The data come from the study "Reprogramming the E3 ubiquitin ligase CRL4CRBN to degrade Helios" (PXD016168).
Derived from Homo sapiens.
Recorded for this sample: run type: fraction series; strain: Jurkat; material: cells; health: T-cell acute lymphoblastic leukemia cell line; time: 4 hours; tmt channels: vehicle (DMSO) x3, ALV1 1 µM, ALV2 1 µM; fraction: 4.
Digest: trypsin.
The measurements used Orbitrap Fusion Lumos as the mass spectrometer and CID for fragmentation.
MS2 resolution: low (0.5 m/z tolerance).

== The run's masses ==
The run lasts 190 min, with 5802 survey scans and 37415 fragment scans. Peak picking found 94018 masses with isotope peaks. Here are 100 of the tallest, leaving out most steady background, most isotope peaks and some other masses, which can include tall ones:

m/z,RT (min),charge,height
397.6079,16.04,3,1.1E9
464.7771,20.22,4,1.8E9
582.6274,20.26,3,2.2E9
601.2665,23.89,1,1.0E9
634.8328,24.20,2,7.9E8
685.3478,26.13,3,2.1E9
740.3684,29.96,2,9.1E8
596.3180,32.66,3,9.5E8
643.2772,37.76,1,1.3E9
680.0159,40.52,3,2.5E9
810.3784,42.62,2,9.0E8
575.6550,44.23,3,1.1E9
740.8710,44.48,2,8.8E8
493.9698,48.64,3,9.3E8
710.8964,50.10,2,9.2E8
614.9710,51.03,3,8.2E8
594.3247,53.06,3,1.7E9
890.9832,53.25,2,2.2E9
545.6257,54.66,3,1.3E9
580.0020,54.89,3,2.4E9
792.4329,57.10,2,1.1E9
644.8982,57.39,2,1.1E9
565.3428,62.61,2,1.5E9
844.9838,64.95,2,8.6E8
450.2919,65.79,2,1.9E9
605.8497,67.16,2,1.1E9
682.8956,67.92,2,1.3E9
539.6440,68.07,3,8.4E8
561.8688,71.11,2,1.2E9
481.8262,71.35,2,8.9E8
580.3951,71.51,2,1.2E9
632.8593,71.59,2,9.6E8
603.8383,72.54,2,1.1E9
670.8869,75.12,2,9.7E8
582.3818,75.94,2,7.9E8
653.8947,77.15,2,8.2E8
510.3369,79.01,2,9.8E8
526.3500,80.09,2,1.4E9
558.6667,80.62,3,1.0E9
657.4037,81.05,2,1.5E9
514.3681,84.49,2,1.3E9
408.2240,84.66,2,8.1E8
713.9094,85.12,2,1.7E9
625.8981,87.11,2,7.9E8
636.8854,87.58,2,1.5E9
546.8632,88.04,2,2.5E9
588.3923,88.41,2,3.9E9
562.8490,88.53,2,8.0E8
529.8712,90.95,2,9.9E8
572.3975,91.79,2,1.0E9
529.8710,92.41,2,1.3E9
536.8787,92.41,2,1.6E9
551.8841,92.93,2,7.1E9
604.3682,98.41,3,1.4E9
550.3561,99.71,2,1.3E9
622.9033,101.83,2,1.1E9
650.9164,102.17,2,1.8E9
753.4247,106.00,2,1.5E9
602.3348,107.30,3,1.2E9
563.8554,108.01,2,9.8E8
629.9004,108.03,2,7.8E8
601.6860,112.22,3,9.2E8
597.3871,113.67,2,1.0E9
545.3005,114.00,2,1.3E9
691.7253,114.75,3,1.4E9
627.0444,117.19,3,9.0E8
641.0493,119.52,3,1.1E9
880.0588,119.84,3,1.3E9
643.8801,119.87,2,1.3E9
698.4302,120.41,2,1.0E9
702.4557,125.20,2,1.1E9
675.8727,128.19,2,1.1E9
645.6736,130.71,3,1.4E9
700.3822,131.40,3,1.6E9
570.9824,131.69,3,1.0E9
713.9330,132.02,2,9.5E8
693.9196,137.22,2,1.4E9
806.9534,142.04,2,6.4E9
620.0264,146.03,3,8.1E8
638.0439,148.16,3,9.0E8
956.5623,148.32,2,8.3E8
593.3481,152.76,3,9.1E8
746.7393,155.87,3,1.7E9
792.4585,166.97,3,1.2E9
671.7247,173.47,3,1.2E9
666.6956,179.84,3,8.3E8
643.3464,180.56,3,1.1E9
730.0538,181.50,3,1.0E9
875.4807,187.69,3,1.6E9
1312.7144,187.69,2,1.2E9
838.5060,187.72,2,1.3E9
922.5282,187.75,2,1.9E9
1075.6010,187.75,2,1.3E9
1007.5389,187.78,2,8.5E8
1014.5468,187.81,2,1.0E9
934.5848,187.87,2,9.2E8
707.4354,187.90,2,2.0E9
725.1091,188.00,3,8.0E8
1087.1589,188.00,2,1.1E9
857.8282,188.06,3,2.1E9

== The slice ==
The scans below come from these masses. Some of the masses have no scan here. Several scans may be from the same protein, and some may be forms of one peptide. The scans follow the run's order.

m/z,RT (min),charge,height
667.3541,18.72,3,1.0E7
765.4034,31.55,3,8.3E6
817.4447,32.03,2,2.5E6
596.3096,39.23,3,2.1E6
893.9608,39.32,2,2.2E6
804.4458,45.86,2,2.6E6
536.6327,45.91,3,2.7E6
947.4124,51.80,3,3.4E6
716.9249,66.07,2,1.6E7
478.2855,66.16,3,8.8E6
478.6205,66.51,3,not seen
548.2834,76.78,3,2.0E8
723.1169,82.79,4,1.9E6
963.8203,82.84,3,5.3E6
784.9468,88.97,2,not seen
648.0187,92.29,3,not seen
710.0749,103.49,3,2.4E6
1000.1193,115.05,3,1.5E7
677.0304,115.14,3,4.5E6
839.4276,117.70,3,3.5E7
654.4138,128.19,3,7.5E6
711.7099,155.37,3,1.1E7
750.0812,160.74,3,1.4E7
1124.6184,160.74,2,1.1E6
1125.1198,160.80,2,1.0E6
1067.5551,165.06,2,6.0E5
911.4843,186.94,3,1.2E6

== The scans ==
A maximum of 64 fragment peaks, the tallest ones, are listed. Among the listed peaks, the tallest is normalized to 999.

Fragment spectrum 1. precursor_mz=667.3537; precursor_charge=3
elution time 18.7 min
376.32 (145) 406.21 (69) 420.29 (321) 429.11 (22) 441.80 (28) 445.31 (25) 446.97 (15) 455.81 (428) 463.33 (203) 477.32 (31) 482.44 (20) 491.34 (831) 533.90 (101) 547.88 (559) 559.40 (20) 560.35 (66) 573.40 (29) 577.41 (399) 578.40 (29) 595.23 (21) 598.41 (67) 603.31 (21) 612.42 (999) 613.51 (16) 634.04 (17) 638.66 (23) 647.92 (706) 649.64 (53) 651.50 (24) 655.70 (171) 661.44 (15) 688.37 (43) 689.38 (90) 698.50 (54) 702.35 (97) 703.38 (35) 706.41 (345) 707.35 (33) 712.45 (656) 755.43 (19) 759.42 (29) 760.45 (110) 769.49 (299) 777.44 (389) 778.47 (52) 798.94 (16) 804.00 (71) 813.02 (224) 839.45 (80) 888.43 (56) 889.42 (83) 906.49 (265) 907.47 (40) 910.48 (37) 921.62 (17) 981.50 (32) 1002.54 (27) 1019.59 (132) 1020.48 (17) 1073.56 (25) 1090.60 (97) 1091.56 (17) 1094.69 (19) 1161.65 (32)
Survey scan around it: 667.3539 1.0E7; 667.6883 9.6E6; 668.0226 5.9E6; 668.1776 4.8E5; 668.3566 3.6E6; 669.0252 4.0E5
Annotated peaks:
ion	m/z
y1	376.32
y2	463.33
y3	577.41
y4	706.41
y5	777.44
y6	906.49
y7	1019.59
y8	1090.60
y9	1161.65
b3	573.40
b4	702.35
b5	839.45
b5^2	420.29
b6	910.48
b6^2	455.81
b7	981.50
b7^2	491.34
b8	1094.69
b8^2	547.88
b9^2	612.42
b10^2	647.92
b11^2	712.45
b13^2	813.02
y3-H2O	559.40
y3-NH3	560.35
y4-H2O	688.37
y4-NH3	689.38
y5-H2O	759.42
y6-H2O	888.43
y6-NH3	889.42
y7-NH3	1002.54
y8-NH3	1073.56
b9-H2O^2	603.31
b13-H2O^2	804.00
y5-NH3 or b12-H2O^2	760.45
b12^2 or y12-H2O^2	769.49
y3 iso1	578.40
y4 iso1	707.35
y6 iso1	907.47
y7 iso1	1020.48
y8 iso1	1091.56
Peptide: (tmt)-TNQEHAALEAENSK(tmt) (confidence 0.99)

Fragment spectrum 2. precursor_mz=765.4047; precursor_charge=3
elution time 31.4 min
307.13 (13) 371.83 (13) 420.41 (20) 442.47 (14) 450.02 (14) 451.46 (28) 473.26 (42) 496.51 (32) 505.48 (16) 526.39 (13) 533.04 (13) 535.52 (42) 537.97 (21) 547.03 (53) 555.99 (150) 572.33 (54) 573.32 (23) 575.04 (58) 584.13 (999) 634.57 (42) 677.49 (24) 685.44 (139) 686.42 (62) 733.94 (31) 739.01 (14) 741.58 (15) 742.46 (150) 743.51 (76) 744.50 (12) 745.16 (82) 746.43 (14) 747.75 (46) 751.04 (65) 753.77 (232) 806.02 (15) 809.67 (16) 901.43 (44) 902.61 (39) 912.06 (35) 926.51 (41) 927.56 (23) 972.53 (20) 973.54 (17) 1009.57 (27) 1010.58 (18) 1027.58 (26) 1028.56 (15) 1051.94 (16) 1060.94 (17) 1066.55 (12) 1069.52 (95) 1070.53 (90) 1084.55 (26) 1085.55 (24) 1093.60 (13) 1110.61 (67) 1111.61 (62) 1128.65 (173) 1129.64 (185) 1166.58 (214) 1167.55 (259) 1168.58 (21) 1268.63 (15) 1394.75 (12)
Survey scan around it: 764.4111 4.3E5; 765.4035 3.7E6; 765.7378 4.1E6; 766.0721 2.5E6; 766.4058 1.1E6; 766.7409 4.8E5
Annotated peaks:
ion	m/z
y6	677.49
y8	901.43
y10	1069.52
y10^2	535.52
y11	1166.58
y11^2	584.13
y12^2	634.57
b2	473.26
b4	685.44
b5	742.46
b7	926.51
b8	1027.58
b9	1128.65
b8-H2O	1009.57
b9-H2O	1110.61
b4 iso1	686.42
b5 iso1	743.51
b7 iso1	927.56
b8-H2O iso1	1010.58
b8 iso1	1028.56
Peptide: (tmt)-QDVLGPSTTPPAHSSSNTIR (confidence 0.99)

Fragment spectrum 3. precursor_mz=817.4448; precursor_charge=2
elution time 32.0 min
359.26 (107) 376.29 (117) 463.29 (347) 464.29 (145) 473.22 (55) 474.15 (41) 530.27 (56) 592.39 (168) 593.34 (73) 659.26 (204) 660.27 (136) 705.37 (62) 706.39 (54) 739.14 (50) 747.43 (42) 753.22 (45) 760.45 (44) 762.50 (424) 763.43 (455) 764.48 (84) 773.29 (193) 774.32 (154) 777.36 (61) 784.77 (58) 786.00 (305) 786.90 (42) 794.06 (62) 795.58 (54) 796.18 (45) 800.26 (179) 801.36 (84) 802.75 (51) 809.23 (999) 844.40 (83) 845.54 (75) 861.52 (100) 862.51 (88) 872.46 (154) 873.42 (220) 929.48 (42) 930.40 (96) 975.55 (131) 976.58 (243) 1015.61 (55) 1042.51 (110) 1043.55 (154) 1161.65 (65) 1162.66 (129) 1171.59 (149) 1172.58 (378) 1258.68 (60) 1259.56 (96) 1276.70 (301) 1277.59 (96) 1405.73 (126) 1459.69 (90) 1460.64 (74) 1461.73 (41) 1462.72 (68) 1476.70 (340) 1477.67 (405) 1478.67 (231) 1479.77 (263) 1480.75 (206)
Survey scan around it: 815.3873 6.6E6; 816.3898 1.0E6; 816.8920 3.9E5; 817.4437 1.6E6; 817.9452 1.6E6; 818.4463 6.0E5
Annotated peaks:
ion	m/z
y1	376.29
y2	463.29
y3	592.39
y4	705.37
y5	762.50
y6	861.52
y7	975.55
y9	1161.65
b1	359.26
b2	473.22
b3	530.27
b4	659.26
b5	773.29
b6	872.46
b7	929.48
b8	1042.51
b9	1171.59
a6 or y6-NH3	844.40
y2 iso1	464.29
y3 iso1	593.34
Peptide: (tmt)-ENGENVGLESK(tmt) (confidence 0.99)

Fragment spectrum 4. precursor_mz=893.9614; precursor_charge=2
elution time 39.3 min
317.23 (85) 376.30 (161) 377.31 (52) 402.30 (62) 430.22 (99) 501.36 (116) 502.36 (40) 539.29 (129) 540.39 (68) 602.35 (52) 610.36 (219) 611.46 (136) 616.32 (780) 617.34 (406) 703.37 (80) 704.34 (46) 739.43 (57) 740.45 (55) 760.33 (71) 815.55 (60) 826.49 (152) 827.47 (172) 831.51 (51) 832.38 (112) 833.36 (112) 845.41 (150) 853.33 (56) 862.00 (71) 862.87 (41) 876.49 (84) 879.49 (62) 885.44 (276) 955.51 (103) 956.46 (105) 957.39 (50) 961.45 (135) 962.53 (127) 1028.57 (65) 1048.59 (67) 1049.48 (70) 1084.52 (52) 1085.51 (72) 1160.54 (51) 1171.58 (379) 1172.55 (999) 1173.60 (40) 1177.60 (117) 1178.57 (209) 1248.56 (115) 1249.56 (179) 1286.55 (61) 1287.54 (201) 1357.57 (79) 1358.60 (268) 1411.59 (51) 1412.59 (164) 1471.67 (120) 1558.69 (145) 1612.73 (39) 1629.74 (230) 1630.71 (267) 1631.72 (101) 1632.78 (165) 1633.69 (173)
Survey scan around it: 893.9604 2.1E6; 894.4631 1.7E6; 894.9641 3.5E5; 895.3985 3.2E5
Annotated peaks:
ion	m/z
y1	376.30
y2	539.29
y3	610.36
y4	739.43
y5	826.49
y6	955.51
y7	1084.52
y8	1171.58
y9	1286.55
y10	1357.57
b1	317.23
b2	430.22
b3	501.36
b4	616.32
b5	703.37
b6	832.38
b7	961.45
b8	1048.59
b9	1177.60
b10	1248.56
b11	1411.59
b9-NH3	1160.54
a2	402.30
y1 iso1	377.31
b3 iso1	502.36
b4 iso1	617.34
b5 iso1	704.34
Peptide: (tmt)-SIADSEESEAYK(tmt) (confidence 0.99)

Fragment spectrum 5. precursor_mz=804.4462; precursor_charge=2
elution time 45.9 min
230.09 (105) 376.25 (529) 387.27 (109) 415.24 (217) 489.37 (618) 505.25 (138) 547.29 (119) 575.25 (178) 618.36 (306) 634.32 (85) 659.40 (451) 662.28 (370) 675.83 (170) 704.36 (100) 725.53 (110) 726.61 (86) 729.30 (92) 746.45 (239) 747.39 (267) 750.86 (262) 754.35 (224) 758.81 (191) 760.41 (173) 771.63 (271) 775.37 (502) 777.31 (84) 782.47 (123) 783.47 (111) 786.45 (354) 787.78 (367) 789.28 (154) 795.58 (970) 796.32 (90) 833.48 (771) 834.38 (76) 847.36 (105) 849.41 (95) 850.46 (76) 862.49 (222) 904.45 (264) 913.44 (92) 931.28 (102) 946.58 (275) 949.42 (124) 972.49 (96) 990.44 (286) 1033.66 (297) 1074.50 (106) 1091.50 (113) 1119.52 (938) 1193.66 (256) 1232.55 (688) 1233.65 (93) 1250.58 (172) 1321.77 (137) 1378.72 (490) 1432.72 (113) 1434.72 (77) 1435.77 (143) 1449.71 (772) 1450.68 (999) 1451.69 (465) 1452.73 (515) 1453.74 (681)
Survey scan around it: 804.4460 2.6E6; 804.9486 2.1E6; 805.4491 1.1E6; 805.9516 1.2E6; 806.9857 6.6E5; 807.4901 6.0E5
Annotated peaks:
ion	m/z
y1	376.25
y2	489.37
y3	618.36
y4	746.45
y5	833.48
y6	946.58
y7	1033.66
y8	1193.66
y9	1321.77
b2	415.24
b3	575.25
b4	662.28
b5	775.37
b6	862.49
b7	990.44
b8	1119.52
b9	1232.55
b7-H2O	972.49
a2	387.27
a3	547.29
a4	634.32
a5	747.39
a8	1091.50
parent-H2O^2	795.58
b9 iso1	1233.65
Peptide: (tmt)-GQC(cam)SISQELK(tmt) (confidence 0.99)

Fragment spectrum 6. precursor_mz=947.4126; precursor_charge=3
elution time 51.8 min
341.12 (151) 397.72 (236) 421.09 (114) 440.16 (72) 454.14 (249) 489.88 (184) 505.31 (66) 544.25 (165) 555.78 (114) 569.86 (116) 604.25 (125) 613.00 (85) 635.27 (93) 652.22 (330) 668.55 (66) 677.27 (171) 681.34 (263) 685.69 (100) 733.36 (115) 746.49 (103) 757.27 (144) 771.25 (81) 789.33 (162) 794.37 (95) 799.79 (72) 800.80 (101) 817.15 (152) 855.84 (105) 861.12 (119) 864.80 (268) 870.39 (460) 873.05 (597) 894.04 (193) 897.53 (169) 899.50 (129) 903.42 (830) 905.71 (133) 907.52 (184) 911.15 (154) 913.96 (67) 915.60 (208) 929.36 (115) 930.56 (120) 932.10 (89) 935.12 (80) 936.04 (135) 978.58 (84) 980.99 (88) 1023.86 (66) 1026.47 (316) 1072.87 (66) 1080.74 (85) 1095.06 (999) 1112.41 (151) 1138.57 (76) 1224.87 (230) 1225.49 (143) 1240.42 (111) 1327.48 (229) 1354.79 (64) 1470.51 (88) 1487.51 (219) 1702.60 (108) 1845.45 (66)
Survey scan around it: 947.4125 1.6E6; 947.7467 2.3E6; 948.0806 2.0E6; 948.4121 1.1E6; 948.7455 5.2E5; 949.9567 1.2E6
Annotated peaks:
ion	m/z
y5	652.22
y6	789.33
y8	1112.41
y9	1240.42
y10	1327.48
y11	1487.51
y13	1702.60
y14^2	932.10
y16^2	1023.86
y17^2	1080.74
b4	544.25
b5	681.34
b5^2	341.12
b6	794.37
b6^2	397.72
b7	907.52
b7^2	454.14
b8	978.58
b8^2	489.88
b9	1138.57
b9^2	569.86
b11^2	677.27
b12^2	757.27
b13^2	800.80
b14^2	864.80
b16^2	1026.47
b17^2	1095.06
b19^2	1224.87
b19^3	817.15
b20^3	870.39
b21^2	1354.79
b21^3	903.42
y5-NH3	635.27
y6-H2O	771.25
y11-NH3	1470.51
b11-H2O^2	668.55
b14-H2O^2	855.84
b15-H2O^2	936.04
Peptide: (tmt)-GAEGHLLAC(cam)SQC(cam)SQC(cam)YHPYC(cam)VN (confidence 0.99)

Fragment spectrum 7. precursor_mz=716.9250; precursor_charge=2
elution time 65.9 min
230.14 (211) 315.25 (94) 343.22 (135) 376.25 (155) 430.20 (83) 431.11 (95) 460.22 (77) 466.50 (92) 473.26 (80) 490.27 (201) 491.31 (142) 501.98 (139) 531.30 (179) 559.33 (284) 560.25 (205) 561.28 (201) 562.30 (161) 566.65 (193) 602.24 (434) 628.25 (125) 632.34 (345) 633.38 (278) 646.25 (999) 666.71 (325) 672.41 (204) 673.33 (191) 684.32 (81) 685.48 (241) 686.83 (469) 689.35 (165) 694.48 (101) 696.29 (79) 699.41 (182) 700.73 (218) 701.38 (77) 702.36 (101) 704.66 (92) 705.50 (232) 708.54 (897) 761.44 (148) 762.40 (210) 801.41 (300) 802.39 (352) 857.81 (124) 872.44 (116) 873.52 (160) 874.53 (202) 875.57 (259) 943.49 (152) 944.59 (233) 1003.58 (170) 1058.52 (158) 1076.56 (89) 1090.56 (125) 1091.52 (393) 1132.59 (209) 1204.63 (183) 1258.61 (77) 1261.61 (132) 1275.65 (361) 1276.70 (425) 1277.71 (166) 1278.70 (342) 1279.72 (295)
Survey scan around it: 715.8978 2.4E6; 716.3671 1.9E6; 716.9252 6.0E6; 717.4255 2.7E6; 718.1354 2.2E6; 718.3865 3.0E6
Annotated peaks:
ion	m/z
y1	376.25
y2	490.27
y4	632.34
y5	761.44
y6	874.53
y7	1003.58
y8	1090.56
b1	343.22
b2	430.20
b3	559.33
b4	672.41
b5	801.41
b6	872.44
b7	943.49
y2-NH3	473.26
a1	315.25
a3	531.30
Peptide: (tmt)-LSELEAANK(tmt) (confidence 0.99)

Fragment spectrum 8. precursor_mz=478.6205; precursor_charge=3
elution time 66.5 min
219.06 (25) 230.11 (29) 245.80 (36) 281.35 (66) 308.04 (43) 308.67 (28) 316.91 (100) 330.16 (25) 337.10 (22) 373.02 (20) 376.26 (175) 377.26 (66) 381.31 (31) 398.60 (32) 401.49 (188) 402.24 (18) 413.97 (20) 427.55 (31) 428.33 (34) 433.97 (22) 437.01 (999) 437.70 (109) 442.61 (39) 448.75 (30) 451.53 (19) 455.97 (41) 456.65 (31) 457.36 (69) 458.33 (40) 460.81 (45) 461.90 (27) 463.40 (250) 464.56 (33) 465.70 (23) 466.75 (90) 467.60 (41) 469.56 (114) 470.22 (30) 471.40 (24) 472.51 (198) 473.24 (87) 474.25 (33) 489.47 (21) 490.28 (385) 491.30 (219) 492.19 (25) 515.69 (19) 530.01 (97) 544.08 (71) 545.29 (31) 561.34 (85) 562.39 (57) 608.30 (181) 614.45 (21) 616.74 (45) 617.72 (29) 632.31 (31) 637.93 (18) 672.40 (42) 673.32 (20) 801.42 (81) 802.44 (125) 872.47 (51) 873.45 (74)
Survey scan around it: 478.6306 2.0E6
Annotated peaks:
ion	m/z
y1	376.26
y2	490.28
y3	561.34
y4	632.31
y4^2	316.91
y5^2	381.31
y6^2	437.70
b4	672.40
b5	801.42
b5^2	401.49
b6	872.47
b6^2	437.01
y2-NH3	473.24
b7-H2O^2	463.40
a2	402.24
y2-NH3 iso1	474.25
b4 iso1	673.32
Peptide: (tmt)-LSELEAANK(tmt) picked at isotope +1 (confidence 0.99)

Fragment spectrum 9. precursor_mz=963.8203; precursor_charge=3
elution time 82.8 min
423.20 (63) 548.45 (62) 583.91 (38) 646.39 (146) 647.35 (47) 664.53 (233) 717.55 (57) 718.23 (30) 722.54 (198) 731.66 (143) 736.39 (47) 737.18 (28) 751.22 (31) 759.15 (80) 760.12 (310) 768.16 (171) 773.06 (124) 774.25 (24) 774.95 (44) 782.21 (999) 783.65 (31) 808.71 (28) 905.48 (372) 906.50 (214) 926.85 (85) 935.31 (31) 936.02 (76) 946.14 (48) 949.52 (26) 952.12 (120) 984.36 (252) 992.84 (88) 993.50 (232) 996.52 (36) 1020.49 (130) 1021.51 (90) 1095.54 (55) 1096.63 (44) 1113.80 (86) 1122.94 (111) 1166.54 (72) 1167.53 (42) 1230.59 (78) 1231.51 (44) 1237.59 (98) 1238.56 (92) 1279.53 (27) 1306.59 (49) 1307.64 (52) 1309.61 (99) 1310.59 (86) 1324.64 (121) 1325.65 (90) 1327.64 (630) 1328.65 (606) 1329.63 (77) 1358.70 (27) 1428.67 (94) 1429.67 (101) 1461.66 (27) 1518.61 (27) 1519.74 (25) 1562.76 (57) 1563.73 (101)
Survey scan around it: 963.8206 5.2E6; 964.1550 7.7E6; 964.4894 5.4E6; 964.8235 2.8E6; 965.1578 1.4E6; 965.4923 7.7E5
Annotated peaks:
ion	m/z
y6	646.39
y9	905.48
y10	1020.49
y12	1230.59
y13	1327.64
y13^2	664.53
y14	1428.67
y15^2	783.65
b6	736.39
b8	996.52
b9	1095.54
b10	1166.54
b11	1237.59
b12	1324.64
b13	1461.66
b13^2	731.66
b14	1562.76
b14^2	782.21
b18^2	992.84
b21^2	1122.94
b12-H2O	1306.59
b13-H2O^2	722.54
b14-H2O^2	773.06
b21-H2O^2	1113.80
y6 iso1	647.35
y9 iso1	906.50
b9 iso1	1096.63
b10 iso1	1167.53
y12 iso1	1231.51
b11 iso1	1238.56
b12 iso1	1325.65
y13 iso1	1328.65
y14 iso1	1429.67
Peptide: (tmt)-GSTSSSPYVAASHTPPIN(deam)GSDSILGTR (confidence 0.98)

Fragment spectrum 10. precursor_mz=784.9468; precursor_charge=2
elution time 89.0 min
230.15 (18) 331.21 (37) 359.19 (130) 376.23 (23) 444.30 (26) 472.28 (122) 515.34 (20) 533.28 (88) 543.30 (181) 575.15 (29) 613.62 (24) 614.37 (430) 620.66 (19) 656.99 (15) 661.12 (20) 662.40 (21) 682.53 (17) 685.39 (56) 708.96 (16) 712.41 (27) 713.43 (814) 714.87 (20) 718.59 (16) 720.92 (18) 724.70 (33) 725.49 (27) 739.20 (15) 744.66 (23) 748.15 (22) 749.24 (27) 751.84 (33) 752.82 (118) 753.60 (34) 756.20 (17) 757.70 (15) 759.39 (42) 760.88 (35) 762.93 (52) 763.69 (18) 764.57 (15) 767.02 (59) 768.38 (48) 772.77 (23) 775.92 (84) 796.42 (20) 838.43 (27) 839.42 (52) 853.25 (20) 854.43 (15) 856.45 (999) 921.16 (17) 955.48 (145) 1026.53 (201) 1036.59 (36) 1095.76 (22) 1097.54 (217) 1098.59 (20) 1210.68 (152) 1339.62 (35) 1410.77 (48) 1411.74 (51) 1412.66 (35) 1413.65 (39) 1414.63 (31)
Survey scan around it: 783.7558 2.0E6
Annotated peaks:
ion	m/z
y5	533.28
y6	662.40
y7	759.39
y8	856.45
y9	955.48
y10	1026.53
y11	1097.54
y12	1210.68
b1	359.19
b2	472.28
b3	543.30
b4	614.37
b5	713.43
b8	1036.59
y8-H2O	838.43
y8-NH3	839.42
a1	331.21
a2	444.30
a5	685.39
parent-H2O^2	775.92
y11 iso1	1098.59
Peptide: (tmt)-ELAAVPPELTGSR (confidence 0.99)

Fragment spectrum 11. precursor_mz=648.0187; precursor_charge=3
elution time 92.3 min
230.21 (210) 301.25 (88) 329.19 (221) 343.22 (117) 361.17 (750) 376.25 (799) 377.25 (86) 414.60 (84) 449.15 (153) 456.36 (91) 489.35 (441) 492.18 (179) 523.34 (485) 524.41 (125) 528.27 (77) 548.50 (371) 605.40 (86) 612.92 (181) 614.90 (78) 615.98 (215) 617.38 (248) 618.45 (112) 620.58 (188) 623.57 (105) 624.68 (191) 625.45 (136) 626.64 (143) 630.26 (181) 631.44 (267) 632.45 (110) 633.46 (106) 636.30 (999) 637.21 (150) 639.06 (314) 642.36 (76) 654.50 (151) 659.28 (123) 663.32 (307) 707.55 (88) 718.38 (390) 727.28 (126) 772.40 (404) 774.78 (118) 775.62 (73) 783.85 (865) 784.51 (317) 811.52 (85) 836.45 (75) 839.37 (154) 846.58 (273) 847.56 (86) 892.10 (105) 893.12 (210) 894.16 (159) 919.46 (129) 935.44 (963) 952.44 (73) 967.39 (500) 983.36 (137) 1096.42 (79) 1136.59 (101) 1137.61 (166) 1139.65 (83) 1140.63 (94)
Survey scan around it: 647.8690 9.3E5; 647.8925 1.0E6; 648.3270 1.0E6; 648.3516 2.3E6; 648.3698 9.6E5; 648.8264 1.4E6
Annotated peaks:
ion	m/z
y1	376.25
y2	489.35
y3	617.38
y4	718.38
y5	846.58
b6	836.45
b7	983.36
b7^2	492.18
b8	1096.42
b8^2	548.50
b9^2	612.92
b10^2	663.32
b11^2	727.28
b12^2	783.85
b10-H2O^2	654.50
parent-H2O^3	642.36
y1 iso1	377.25
y5 iso1	847.56
Peptide: (tmt)-SSTAMEM(ox)LQTQLK(tmt) (confidence 0.90)

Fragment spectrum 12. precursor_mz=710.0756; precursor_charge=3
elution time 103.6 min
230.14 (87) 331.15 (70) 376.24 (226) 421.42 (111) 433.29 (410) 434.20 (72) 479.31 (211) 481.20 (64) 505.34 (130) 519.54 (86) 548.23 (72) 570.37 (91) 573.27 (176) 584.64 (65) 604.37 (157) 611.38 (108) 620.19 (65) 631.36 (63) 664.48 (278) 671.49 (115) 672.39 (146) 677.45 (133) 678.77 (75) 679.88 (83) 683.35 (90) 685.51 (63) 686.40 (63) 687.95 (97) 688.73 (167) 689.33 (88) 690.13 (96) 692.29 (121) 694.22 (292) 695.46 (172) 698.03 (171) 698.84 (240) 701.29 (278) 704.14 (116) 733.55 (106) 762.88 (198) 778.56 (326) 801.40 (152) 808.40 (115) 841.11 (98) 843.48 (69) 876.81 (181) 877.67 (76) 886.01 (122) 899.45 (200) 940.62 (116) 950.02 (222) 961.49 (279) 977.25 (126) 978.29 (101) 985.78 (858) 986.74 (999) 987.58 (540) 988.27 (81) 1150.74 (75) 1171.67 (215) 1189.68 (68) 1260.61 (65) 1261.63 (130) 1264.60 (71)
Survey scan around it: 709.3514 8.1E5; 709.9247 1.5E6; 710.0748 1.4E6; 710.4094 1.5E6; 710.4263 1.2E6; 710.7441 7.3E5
Annotated peaks:
ion	m/z
y1	376.24
y2	505.34
y3	604.37
y6	961.49
y6^2	481.20
y8	1171.67
y9^2	664.48
y11^2	778.56
y13^2	899.45
b1	331.15
b3	573.27
b4	672.39
b5	801.40
b6^2	479.31
b8^2	584.64
b9	1264.60
b10^2	698.84
b11^2	762.88
b13^2	876.81
b8-NH3	1150.74
b10-H2O^2	689.33
y11^3 or b7-NH3^2	519.54
parent-H2O^3	704.14
Peptide: (tmt)-TLEVERPLPMEVEK(tmt) (confidence 0.99)

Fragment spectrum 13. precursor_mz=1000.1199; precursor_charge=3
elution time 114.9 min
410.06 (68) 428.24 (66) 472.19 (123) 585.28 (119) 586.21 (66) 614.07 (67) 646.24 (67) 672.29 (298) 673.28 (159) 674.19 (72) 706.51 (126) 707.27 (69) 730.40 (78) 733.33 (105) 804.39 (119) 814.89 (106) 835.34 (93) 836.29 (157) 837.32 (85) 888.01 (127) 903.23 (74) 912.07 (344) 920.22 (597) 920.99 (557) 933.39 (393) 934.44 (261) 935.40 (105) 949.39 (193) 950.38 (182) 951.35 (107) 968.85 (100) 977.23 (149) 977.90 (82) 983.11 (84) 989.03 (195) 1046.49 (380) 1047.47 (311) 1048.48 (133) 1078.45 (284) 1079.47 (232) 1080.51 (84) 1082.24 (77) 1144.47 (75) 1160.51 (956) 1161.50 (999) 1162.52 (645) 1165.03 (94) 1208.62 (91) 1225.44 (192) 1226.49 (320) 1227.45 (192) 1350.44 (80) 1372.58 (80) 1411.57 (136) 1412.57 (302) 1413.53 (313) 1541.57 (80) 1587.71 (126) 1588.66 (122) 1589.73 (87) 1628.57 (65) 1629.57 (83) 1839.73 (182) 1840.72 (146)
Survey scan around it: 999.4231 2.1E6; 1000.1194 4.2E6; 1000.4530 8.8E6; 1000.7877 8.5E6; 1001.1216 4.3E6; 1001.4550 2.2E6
Annotated peaks:
ion	m/z
y3	472.19
y4	585.28
y5	672.29
y6	835.34
y7	949.39
y8	1078.45
y9	1225.44
y10	1411.57
y10^2	706.51
y14^2	920.22
y15^2	977.23
b5	646.24
b6	733.33
b7	804.39
b8	933.39
b9	1046.49
b10	1160.51
b14	1587.71
b23^2	1412.57
y5 iso1	673.28
b8 iso1	934.44
b9 iso1	1047.47
y8 iso1	1079.47
b14 iso1	1588.66
Peptide: (tmt)-AC(cam)GAGSAELNPNSEWFENYSLC(cam)HR (confidence 0.99)

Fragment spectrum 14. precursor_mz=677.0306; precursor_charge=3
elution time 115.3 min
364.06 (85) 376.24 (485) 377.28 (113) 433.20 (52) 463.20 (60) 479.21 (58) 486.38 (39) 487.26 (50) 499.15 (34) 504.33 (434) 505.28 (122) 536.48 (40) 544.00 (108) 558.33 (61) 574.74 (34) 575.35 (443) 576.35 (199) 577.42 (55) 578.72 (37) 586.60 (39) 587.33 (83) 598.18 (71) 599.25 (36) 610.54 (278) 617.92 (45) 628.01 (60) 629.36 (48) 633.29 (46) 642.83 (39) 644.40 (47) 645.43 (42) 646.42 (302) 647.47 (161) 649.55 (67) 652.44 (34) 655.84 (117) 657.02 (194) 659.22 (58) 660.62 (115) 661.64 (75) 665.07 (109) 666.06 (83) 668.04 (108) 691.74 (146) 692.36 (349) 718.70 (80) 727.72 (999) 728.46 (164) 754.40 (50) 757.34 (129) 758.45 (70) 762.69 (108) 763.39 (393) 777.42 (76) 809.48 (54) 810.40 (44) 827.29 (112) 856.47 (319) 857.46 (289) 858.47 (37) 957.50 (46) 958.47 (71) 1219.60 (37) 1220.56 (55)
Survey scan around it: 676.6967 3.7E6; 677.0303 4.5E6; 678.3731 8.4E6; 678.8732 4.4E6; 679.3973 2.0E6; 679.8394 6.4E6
Annotated peaks:
ion	m/z
y1	376.24
y2	504.33
y3	575.35
y4	646.42
y5	809.48
y7^2	536.48
b4	644.40
b5	757.34
b6	856.47
b7	957.50
b7^2	479.21
b9	1219.60
b9^2	610.54
b10^2	691.74
b11^2	727.72
b12^2	762.69
b13^2	827.29
y2-H2O	486.38
y2-NH3	487.26
y3-NH3	558.33
y4-NH3	629.36
b8-H2O^2	544.00
y1 iso1	377.28
y2 iso1	505.28
y3 iso1	576.35
y4 iso1	647.47
b5 iso1	758.45
Peptide: (tmt)-ADLDIVTM(ox)DYAAQK(tmt) picked at isotope +1 (confidence 0.99)

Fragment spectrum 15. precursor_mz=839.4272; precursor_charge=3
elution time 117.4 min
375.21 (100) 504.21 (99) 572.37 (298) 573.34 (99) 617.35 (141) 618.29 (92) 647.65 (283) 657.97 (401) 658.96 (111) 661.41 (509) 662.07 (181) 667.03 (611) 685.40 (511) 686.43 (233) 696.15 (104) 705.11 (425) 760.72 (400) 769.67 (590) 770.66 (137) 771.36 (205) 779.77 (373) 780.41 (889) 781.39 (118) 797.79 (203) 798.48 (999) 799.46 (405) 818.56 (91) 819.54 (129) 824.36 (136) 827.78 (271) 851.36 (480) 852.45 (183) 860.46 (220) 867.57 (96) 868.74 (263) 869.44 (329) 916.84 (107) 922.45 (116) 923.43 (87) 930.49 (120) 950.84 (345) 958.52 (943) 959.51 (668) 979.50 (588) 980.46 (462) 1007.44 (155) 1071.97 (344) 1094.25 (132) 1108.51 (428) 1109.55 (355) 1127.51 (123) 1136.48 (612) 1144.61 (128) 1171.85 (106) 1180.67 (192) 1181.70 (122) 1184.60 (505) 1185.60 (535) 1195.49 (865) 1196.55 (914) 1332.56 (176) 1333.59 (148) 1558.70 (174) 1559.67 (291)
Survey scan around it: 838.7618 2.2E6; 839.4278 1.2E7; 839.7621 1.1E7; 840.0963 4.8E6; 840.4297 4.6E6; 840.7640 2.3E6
Annotated peaks:
ion	m/z
y3	375.21
y4	504.21
y5	617.35
y6	780.41
y7	851.36
y8	922.45
y9	979.50
y10	1108.51
y11	1195.49
y12	1332.56
y12^2	667.03
y14	1558.70
y14^2	779.77
y16^2	916.84
b3	572.37
b4	685.40
b5	798.48
b6	958.52
b8	1184.60
b9^2	661.41
b10^2	705.11
b11^2	769.67
b12^2	797.79
b14^2	869.44
b15^2	950.84
b16^2	1007.44
b17^2	1071.97
b18^2	1136.48
b19^2	1171.85
b13-H2O^2	824.36
a6	930.49
b18-NH3^2 or b18-H2O^2	1127.51
b3 iso1	573.34
b4 iso1	686.43
y6 iso1	781.39
b5 iso1	799.46
y7 iso1	852.45
y8 iso1	923.43
b6 iso1	959.51
y9 iso1	980.46
y10 iso1	1109.55
y12 iso1	1333.59
Peptide: (tmt)-TLQLLC(cam)PEHSEGAAYLEEAR (confidence 0.99)

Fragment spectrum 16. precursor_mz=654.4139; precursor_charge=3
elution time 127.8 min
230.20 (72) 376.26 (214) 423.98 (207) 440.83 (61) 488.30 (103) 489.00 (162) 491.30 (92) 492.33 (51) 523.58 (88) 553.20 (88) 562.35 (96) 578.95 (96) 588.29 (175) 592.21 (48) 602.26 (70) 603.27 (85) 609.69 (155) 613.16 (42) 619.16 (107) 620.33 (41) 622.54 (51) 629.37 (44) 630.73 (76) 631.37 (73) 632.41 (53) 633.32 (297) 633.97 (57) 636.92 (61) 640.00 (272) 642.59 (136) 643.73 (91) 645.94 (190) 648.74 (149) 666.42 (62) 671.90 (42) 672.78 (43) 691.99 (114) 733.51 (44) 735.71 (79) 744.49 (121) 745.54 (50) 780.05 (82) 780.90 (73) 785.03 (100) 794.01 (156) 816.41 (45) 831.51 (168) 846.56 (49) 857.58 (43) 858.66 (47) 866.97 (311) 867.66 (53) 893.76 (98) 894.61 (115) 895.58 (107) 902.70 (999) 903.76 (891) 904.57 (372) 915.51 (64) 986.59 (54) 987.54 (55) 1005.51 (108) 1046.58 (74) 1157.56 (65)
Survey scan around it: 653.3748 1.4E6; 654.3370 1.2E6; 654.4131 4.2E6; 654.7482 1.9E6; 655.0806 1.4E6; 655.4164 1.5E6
Annotated peaks:
ion	m/z
y1	376.26
y2	733.51
y3	846.56
y3^2	423.98
y4^2	488.30
y5^2	553.20
y6^2	609.69
y10^2	831.51
b4	631.37
b5	744.49
b6	857.58
b7	986.59
a4	603.27
parent-H2O^3	648.74
b5 iso1	745.54
Peptide: (tmt)-ATTQILEELK(tmt)K(tmt) (confidence 0.99)

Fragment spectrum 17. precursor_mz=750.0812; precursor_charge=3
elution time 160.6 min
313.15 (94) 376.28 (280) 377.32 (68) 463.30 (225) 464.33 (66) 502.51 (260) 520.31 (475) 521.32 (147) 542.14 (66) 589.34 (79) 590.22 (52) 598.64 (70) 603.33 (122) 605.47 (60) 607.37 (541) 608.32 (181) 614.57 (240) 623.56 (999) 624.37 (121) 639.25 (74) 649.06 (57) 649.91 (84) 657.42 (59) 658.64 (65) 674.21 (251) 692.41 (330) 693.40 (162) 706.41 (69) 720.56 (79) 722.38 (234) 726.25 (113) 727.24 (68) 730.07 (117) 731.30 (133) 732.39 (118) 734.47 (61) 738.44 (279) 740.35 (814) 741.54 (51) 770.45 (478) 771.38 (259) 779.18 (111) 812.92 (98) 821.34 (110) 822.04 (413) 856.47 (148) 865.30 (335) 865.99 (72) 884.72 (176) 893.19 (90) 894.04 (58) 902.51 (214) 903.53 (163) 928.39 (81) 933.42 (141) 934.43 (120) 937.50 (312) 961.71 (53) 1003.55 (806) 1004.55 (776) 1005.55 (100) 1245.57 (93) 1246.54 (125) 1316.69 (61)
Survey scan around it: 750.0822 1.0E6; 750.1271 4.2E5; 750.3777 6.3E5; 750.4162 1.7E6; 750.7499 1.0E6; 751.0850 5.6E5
Annotated peaks:
ion	m/z
y1	376.28
y2	463.30
y3	520.31
y4	607.37
y5	770.45
y6	933.42
y9	1245.57
y9^2	623.56
y12^2	779.18
b4	692.41
b6	902.51
b7	1003.55
b10^2	658.64
b11^2	740.35
b12^2	821.34
b13^2	865.30
y4-H2O	589.34
y1 iso1	377.32
y2 iso1	464.33
y3 iso1	521.32
y4 iso1	608.32
b4 iso1	693.40
y5 iso1	771.38
Peptide: (tmt)-IFTTPLTPSQYYSGSK(tmt) (confidence 0.99)

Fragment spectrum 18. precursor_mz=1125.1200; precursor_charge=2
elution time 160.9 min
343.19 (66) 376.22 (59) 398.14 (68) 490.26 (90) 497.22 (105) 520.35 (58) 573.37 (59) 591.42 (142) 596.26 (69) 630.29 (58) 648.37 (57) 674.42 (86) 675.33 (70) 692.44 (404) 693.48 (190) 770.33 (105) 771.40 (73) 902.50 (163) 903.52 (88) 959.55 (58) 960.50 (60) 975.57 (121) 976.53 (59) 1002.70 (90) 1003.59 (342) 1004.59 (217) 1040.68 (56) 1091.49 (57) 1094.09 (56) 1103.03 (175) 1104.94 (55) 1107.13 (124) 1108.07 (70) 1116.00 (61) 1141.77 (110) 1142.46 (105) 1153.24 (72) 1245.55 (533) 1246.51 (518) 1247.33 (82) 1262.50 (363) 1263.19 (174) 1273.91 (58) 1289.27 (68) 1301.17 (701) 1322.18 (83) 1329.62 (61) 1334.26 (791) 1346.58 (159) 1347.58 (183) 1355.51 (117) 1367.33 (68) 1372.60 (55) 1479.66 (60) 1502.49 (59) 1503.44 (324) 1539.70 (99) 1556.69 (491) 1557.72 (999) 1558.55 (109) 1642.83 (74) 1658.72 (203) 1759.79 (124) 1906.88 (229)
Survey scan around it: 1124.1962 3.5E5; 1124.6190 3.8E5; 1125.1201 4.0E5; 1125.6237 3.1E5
Annotated peaks:
ion	m/z
y1	376.22
y3	520.35
y5	770.33
y9	1245.55
y10	1346.58
y12	1556.69
b1	343.19
b2	490.26
b3	591.42
b4	692.44
b6	902.50
b7	1003.59
y10-NH3	1329.62
y12-NH3	1539.70
b3-H2O	573.37
b4-H2O	674.42
a7	975.57
b4 iso1	693.48
b6 iso1	903.52
b7 iso1	1004.59
y9 iso1	1246.51
Peptide: (tmt)-IFTTPLTPSQYYSGSK(tmt) picked at isotope +1 (confidence 0.80); (tmt)-IFTTPLTPSQ(deam)YYSGSK(tmt) (confidence 0.15)

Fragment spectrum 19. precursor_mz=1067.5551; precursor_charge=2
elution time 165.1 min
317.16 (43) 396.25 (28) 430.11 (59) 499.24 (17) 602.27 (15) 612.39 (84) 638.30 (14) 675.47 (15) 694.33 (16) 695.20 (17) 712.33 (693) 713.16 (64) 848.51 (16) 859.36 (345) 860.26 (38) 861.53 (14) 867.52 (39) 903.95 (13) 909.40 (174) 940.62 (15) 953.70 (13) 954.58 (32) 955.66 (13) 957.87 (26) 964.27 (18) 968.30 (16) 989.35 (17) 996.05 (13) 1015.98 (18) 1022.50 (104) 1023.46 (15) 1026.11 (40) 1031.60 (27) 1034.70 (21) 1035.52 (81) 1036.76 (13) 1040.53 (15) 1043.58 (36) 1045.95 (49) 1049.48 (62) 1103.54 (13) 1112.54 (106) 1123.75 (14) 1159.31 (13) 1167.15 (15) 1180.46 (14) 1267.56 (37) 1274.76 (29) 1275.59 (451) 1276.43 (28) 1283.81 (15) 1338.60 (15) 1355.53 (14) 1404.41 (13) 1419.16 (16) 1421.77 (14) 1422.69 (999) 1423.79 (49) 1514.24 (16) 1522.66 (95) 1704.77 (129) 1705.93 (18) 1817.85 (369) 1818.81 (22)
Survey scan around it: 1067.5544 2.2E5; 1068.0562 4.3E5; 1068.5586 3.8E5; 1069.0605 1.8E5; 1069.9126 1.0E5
Annotated peaks:
ion	m/z
y3	317.16
y4	430.11
y7	712.33
y8	859.36
y9	1022.50
y12	1267.56
y15	1522.66
b4	612.39
b7	867.52
b8	954.58
b10	1112.54
b11	1275.59
b12	1422.69
b15	1704.77
b16	1817.85
y7 iso1	713.16
y8 iso1	860.26
b8 iso1	955.66
b11 iso1	1276.43
b12 iso1	1423.79
b15 iso1	1705.93
b16 iso1	1818.81
Peptide: (tmt)-PTALPSASSAYFPGQLPNS (confidence 0.99)

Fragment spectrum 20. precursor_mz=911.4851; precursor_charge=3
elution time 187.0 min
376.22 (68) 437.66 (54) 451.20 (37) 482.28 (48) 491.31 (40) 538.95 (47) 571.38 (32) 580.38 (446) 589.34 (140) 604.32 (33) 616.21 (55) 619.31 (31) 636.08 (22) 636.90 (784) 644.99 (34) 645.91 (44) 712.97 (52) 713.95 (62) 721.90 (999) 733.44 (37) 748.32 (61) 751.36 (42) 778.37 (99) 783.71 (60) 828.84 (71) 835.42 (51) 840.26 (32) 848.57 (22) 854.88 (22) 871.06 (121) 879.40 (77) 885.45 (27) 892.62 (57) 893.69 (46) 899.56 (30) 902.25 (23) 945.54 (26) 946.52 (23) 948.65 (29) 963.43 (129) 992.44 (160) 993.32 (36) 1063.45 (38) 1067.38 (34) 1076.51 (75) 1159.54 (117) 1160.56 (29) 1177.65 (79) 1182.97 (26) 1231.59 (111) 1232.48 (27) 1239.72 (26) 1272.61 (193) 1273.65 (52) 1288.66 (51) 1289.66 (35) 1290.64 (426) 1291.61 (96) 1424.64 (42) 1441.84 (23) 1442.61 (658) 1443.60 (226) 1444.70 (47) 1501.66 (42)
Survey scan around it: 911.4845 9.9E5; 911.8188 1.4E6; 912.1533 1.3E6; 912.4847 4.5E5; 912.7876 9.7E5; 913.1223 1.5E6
Annotated peaks:
ion	m/z
y1	376.22
y2	491.31
y3	604.32
y4	733.44
y7	992.44
y8	1063.45
y10	1231.59
y10^2	616.21
y11	1288.66
y11^2	644.99
y13	1442.61
y13^2	721.90
y14^2	778.37
y15^2	828.84
y16^2	885.45
b3	619.31
b4	748.32
b5	835.42
b7	963.43
b8	1076.51
b9	1177.65
b9^2	589.34
b10	1290.64
b13	1501.66
b13^2	751.36
b16^2	871.06
y13-H2O	1424.64
b9-H2O	1159.54
b10-H2O	1272.61
y7 iso1	993.32
b9-H2O iso1	1160.56
y10 iso1	1232.48
b10-H2O iso1	1273.65
y11 iso1	1289.66
b10 iso1	1291.61
y13 iso1	1443.60
Peptide: (tmt)-FELESGALTLPGGPAASGDELDK(tmt) (confidence 0.99)

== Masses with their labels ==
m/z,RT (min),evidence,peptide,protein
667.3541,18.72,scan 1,(tmt)-TNQEHAALEAENSK(tmt),CENPF
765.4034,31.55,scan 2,(tmt)-QDVLGPSTTPPAHSSSNTIR,SASS6
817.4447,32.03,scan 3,(tmt)-ENGENVGLESK(tmt),SASS6
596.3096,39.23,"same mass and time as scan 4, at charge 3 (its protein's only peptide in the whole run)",(tmt)-SIADSEESEAYK(tmt),RTF2 (rests on one peptide)
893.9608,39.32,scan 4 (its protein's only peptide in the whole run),(tmt)-SIADSEESEAYK(tmt),RTF2 (rests on one peptide)
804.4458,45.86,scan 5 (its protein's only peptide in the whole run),(tmt)-GQC(cam)SISQELK(tmt),ANKRD11 (rests on one peptide)
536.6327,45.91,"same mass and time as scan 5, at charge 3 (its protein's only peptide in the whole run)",(tmt)-GQC(cam)SISQELK(tmt),ANKRD11 (rests on one peptide)
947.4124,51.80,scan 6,(tmt)-GAEGHLLAC(cam)SQC(cam)SQC(cam)YHPYC(cam)VN,KMT2D
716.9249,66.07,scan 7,(tmt)-LSELEAANK(tmt),SASS6
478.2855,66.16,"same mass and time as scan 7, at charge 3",(tmt)-LSELEAANK(tmt),SASS6
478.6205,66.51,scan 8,(tmt)-LSELEAANK(tmt) picked at isotope +1,SASS6
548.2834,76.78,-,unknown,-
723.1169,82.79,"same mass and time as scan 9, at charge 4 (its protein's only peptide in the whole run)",(tmt)-GSTSSSPYVAASHTPPIN(deam)GSDSILGTR,TCF12 (rests on one peptide)
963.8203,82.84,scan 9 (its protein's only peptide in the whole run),(tmt)-GSTSSSPYVAASHTPPIN(deam)GSDSILGTR,TCF12 (rests on one peptide)
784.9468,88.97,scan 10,(tmt)-ELAAVPPELTGSR,DVL1P1 (or a close relative)
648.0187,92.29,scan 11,(tmt)-SSTAMEM(ox)LQTQLK(tmt),CENPF
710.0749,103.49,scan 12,(tmt)-TLEVERPLPMEVEK(tmt),HDGF
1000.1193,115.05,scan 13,(tmt)-AC(cam)GAGSAELNPNSEWFENYSLC(cam)HR,KMT2D
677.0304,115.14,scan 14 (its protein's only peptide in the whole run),(tmt)-ADLDIVTM(ox)DYAAQK(tmt) picked at isotope +1,PUS3 (rests on one peptide)
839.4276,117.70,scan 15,(tmt)-TLQLLC(cam)PEHSEGAAYLEEAR,KMT2D
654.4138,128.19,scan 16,(tmt)-ATTQILEELK(tmt)K(tmt),CENPF
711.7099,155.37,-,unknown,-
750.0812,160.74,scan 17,(tmt)-IFTTPLTPSQYYSGSK(tmt),CENPF
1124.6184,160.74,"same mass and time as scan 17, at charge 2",(tmt)-IFTTPLTPSQYYSGSK(tmt),CENPF
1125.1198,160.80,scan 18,(tmt)-IFTTPLTPSQYYSGSK(tmt) picked at isotope +1 (uncertain),CENPF
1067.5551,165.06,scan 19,(tmt)-PTALPSASSAYFPGQLPNS,SASS6
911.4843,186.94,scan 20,(tmt)-FELESGALTLPGGPAASGDELDK(tmt),KMT2D

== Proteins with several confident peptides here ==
- Scans 1, 11, 16, 17 and 18: 4 peptides of Centromere protein F (CENPF, P49454). These scans cover residues 148-163, 2350-2363, 2436-2448 and 2762-2772 of its 3114 residues.
- Scans 2, 3, 7, 8 and 19: 4 peptides of Spindle assembly abnormal protein 6 homolog (SASS6, Q6UVJ0). These scans cover residues 254-262, 487-506, 590-600 and 639-657 of its 657 residues.
- Scans 6, 13, 15 and 20: 4 peptides of Histone-lysine N-methyltransferase 2D (KMT2D, O14686). These scans cover residues 209-228, 325-348, 1389-1410 and 3213-3235 of its 5537 residues.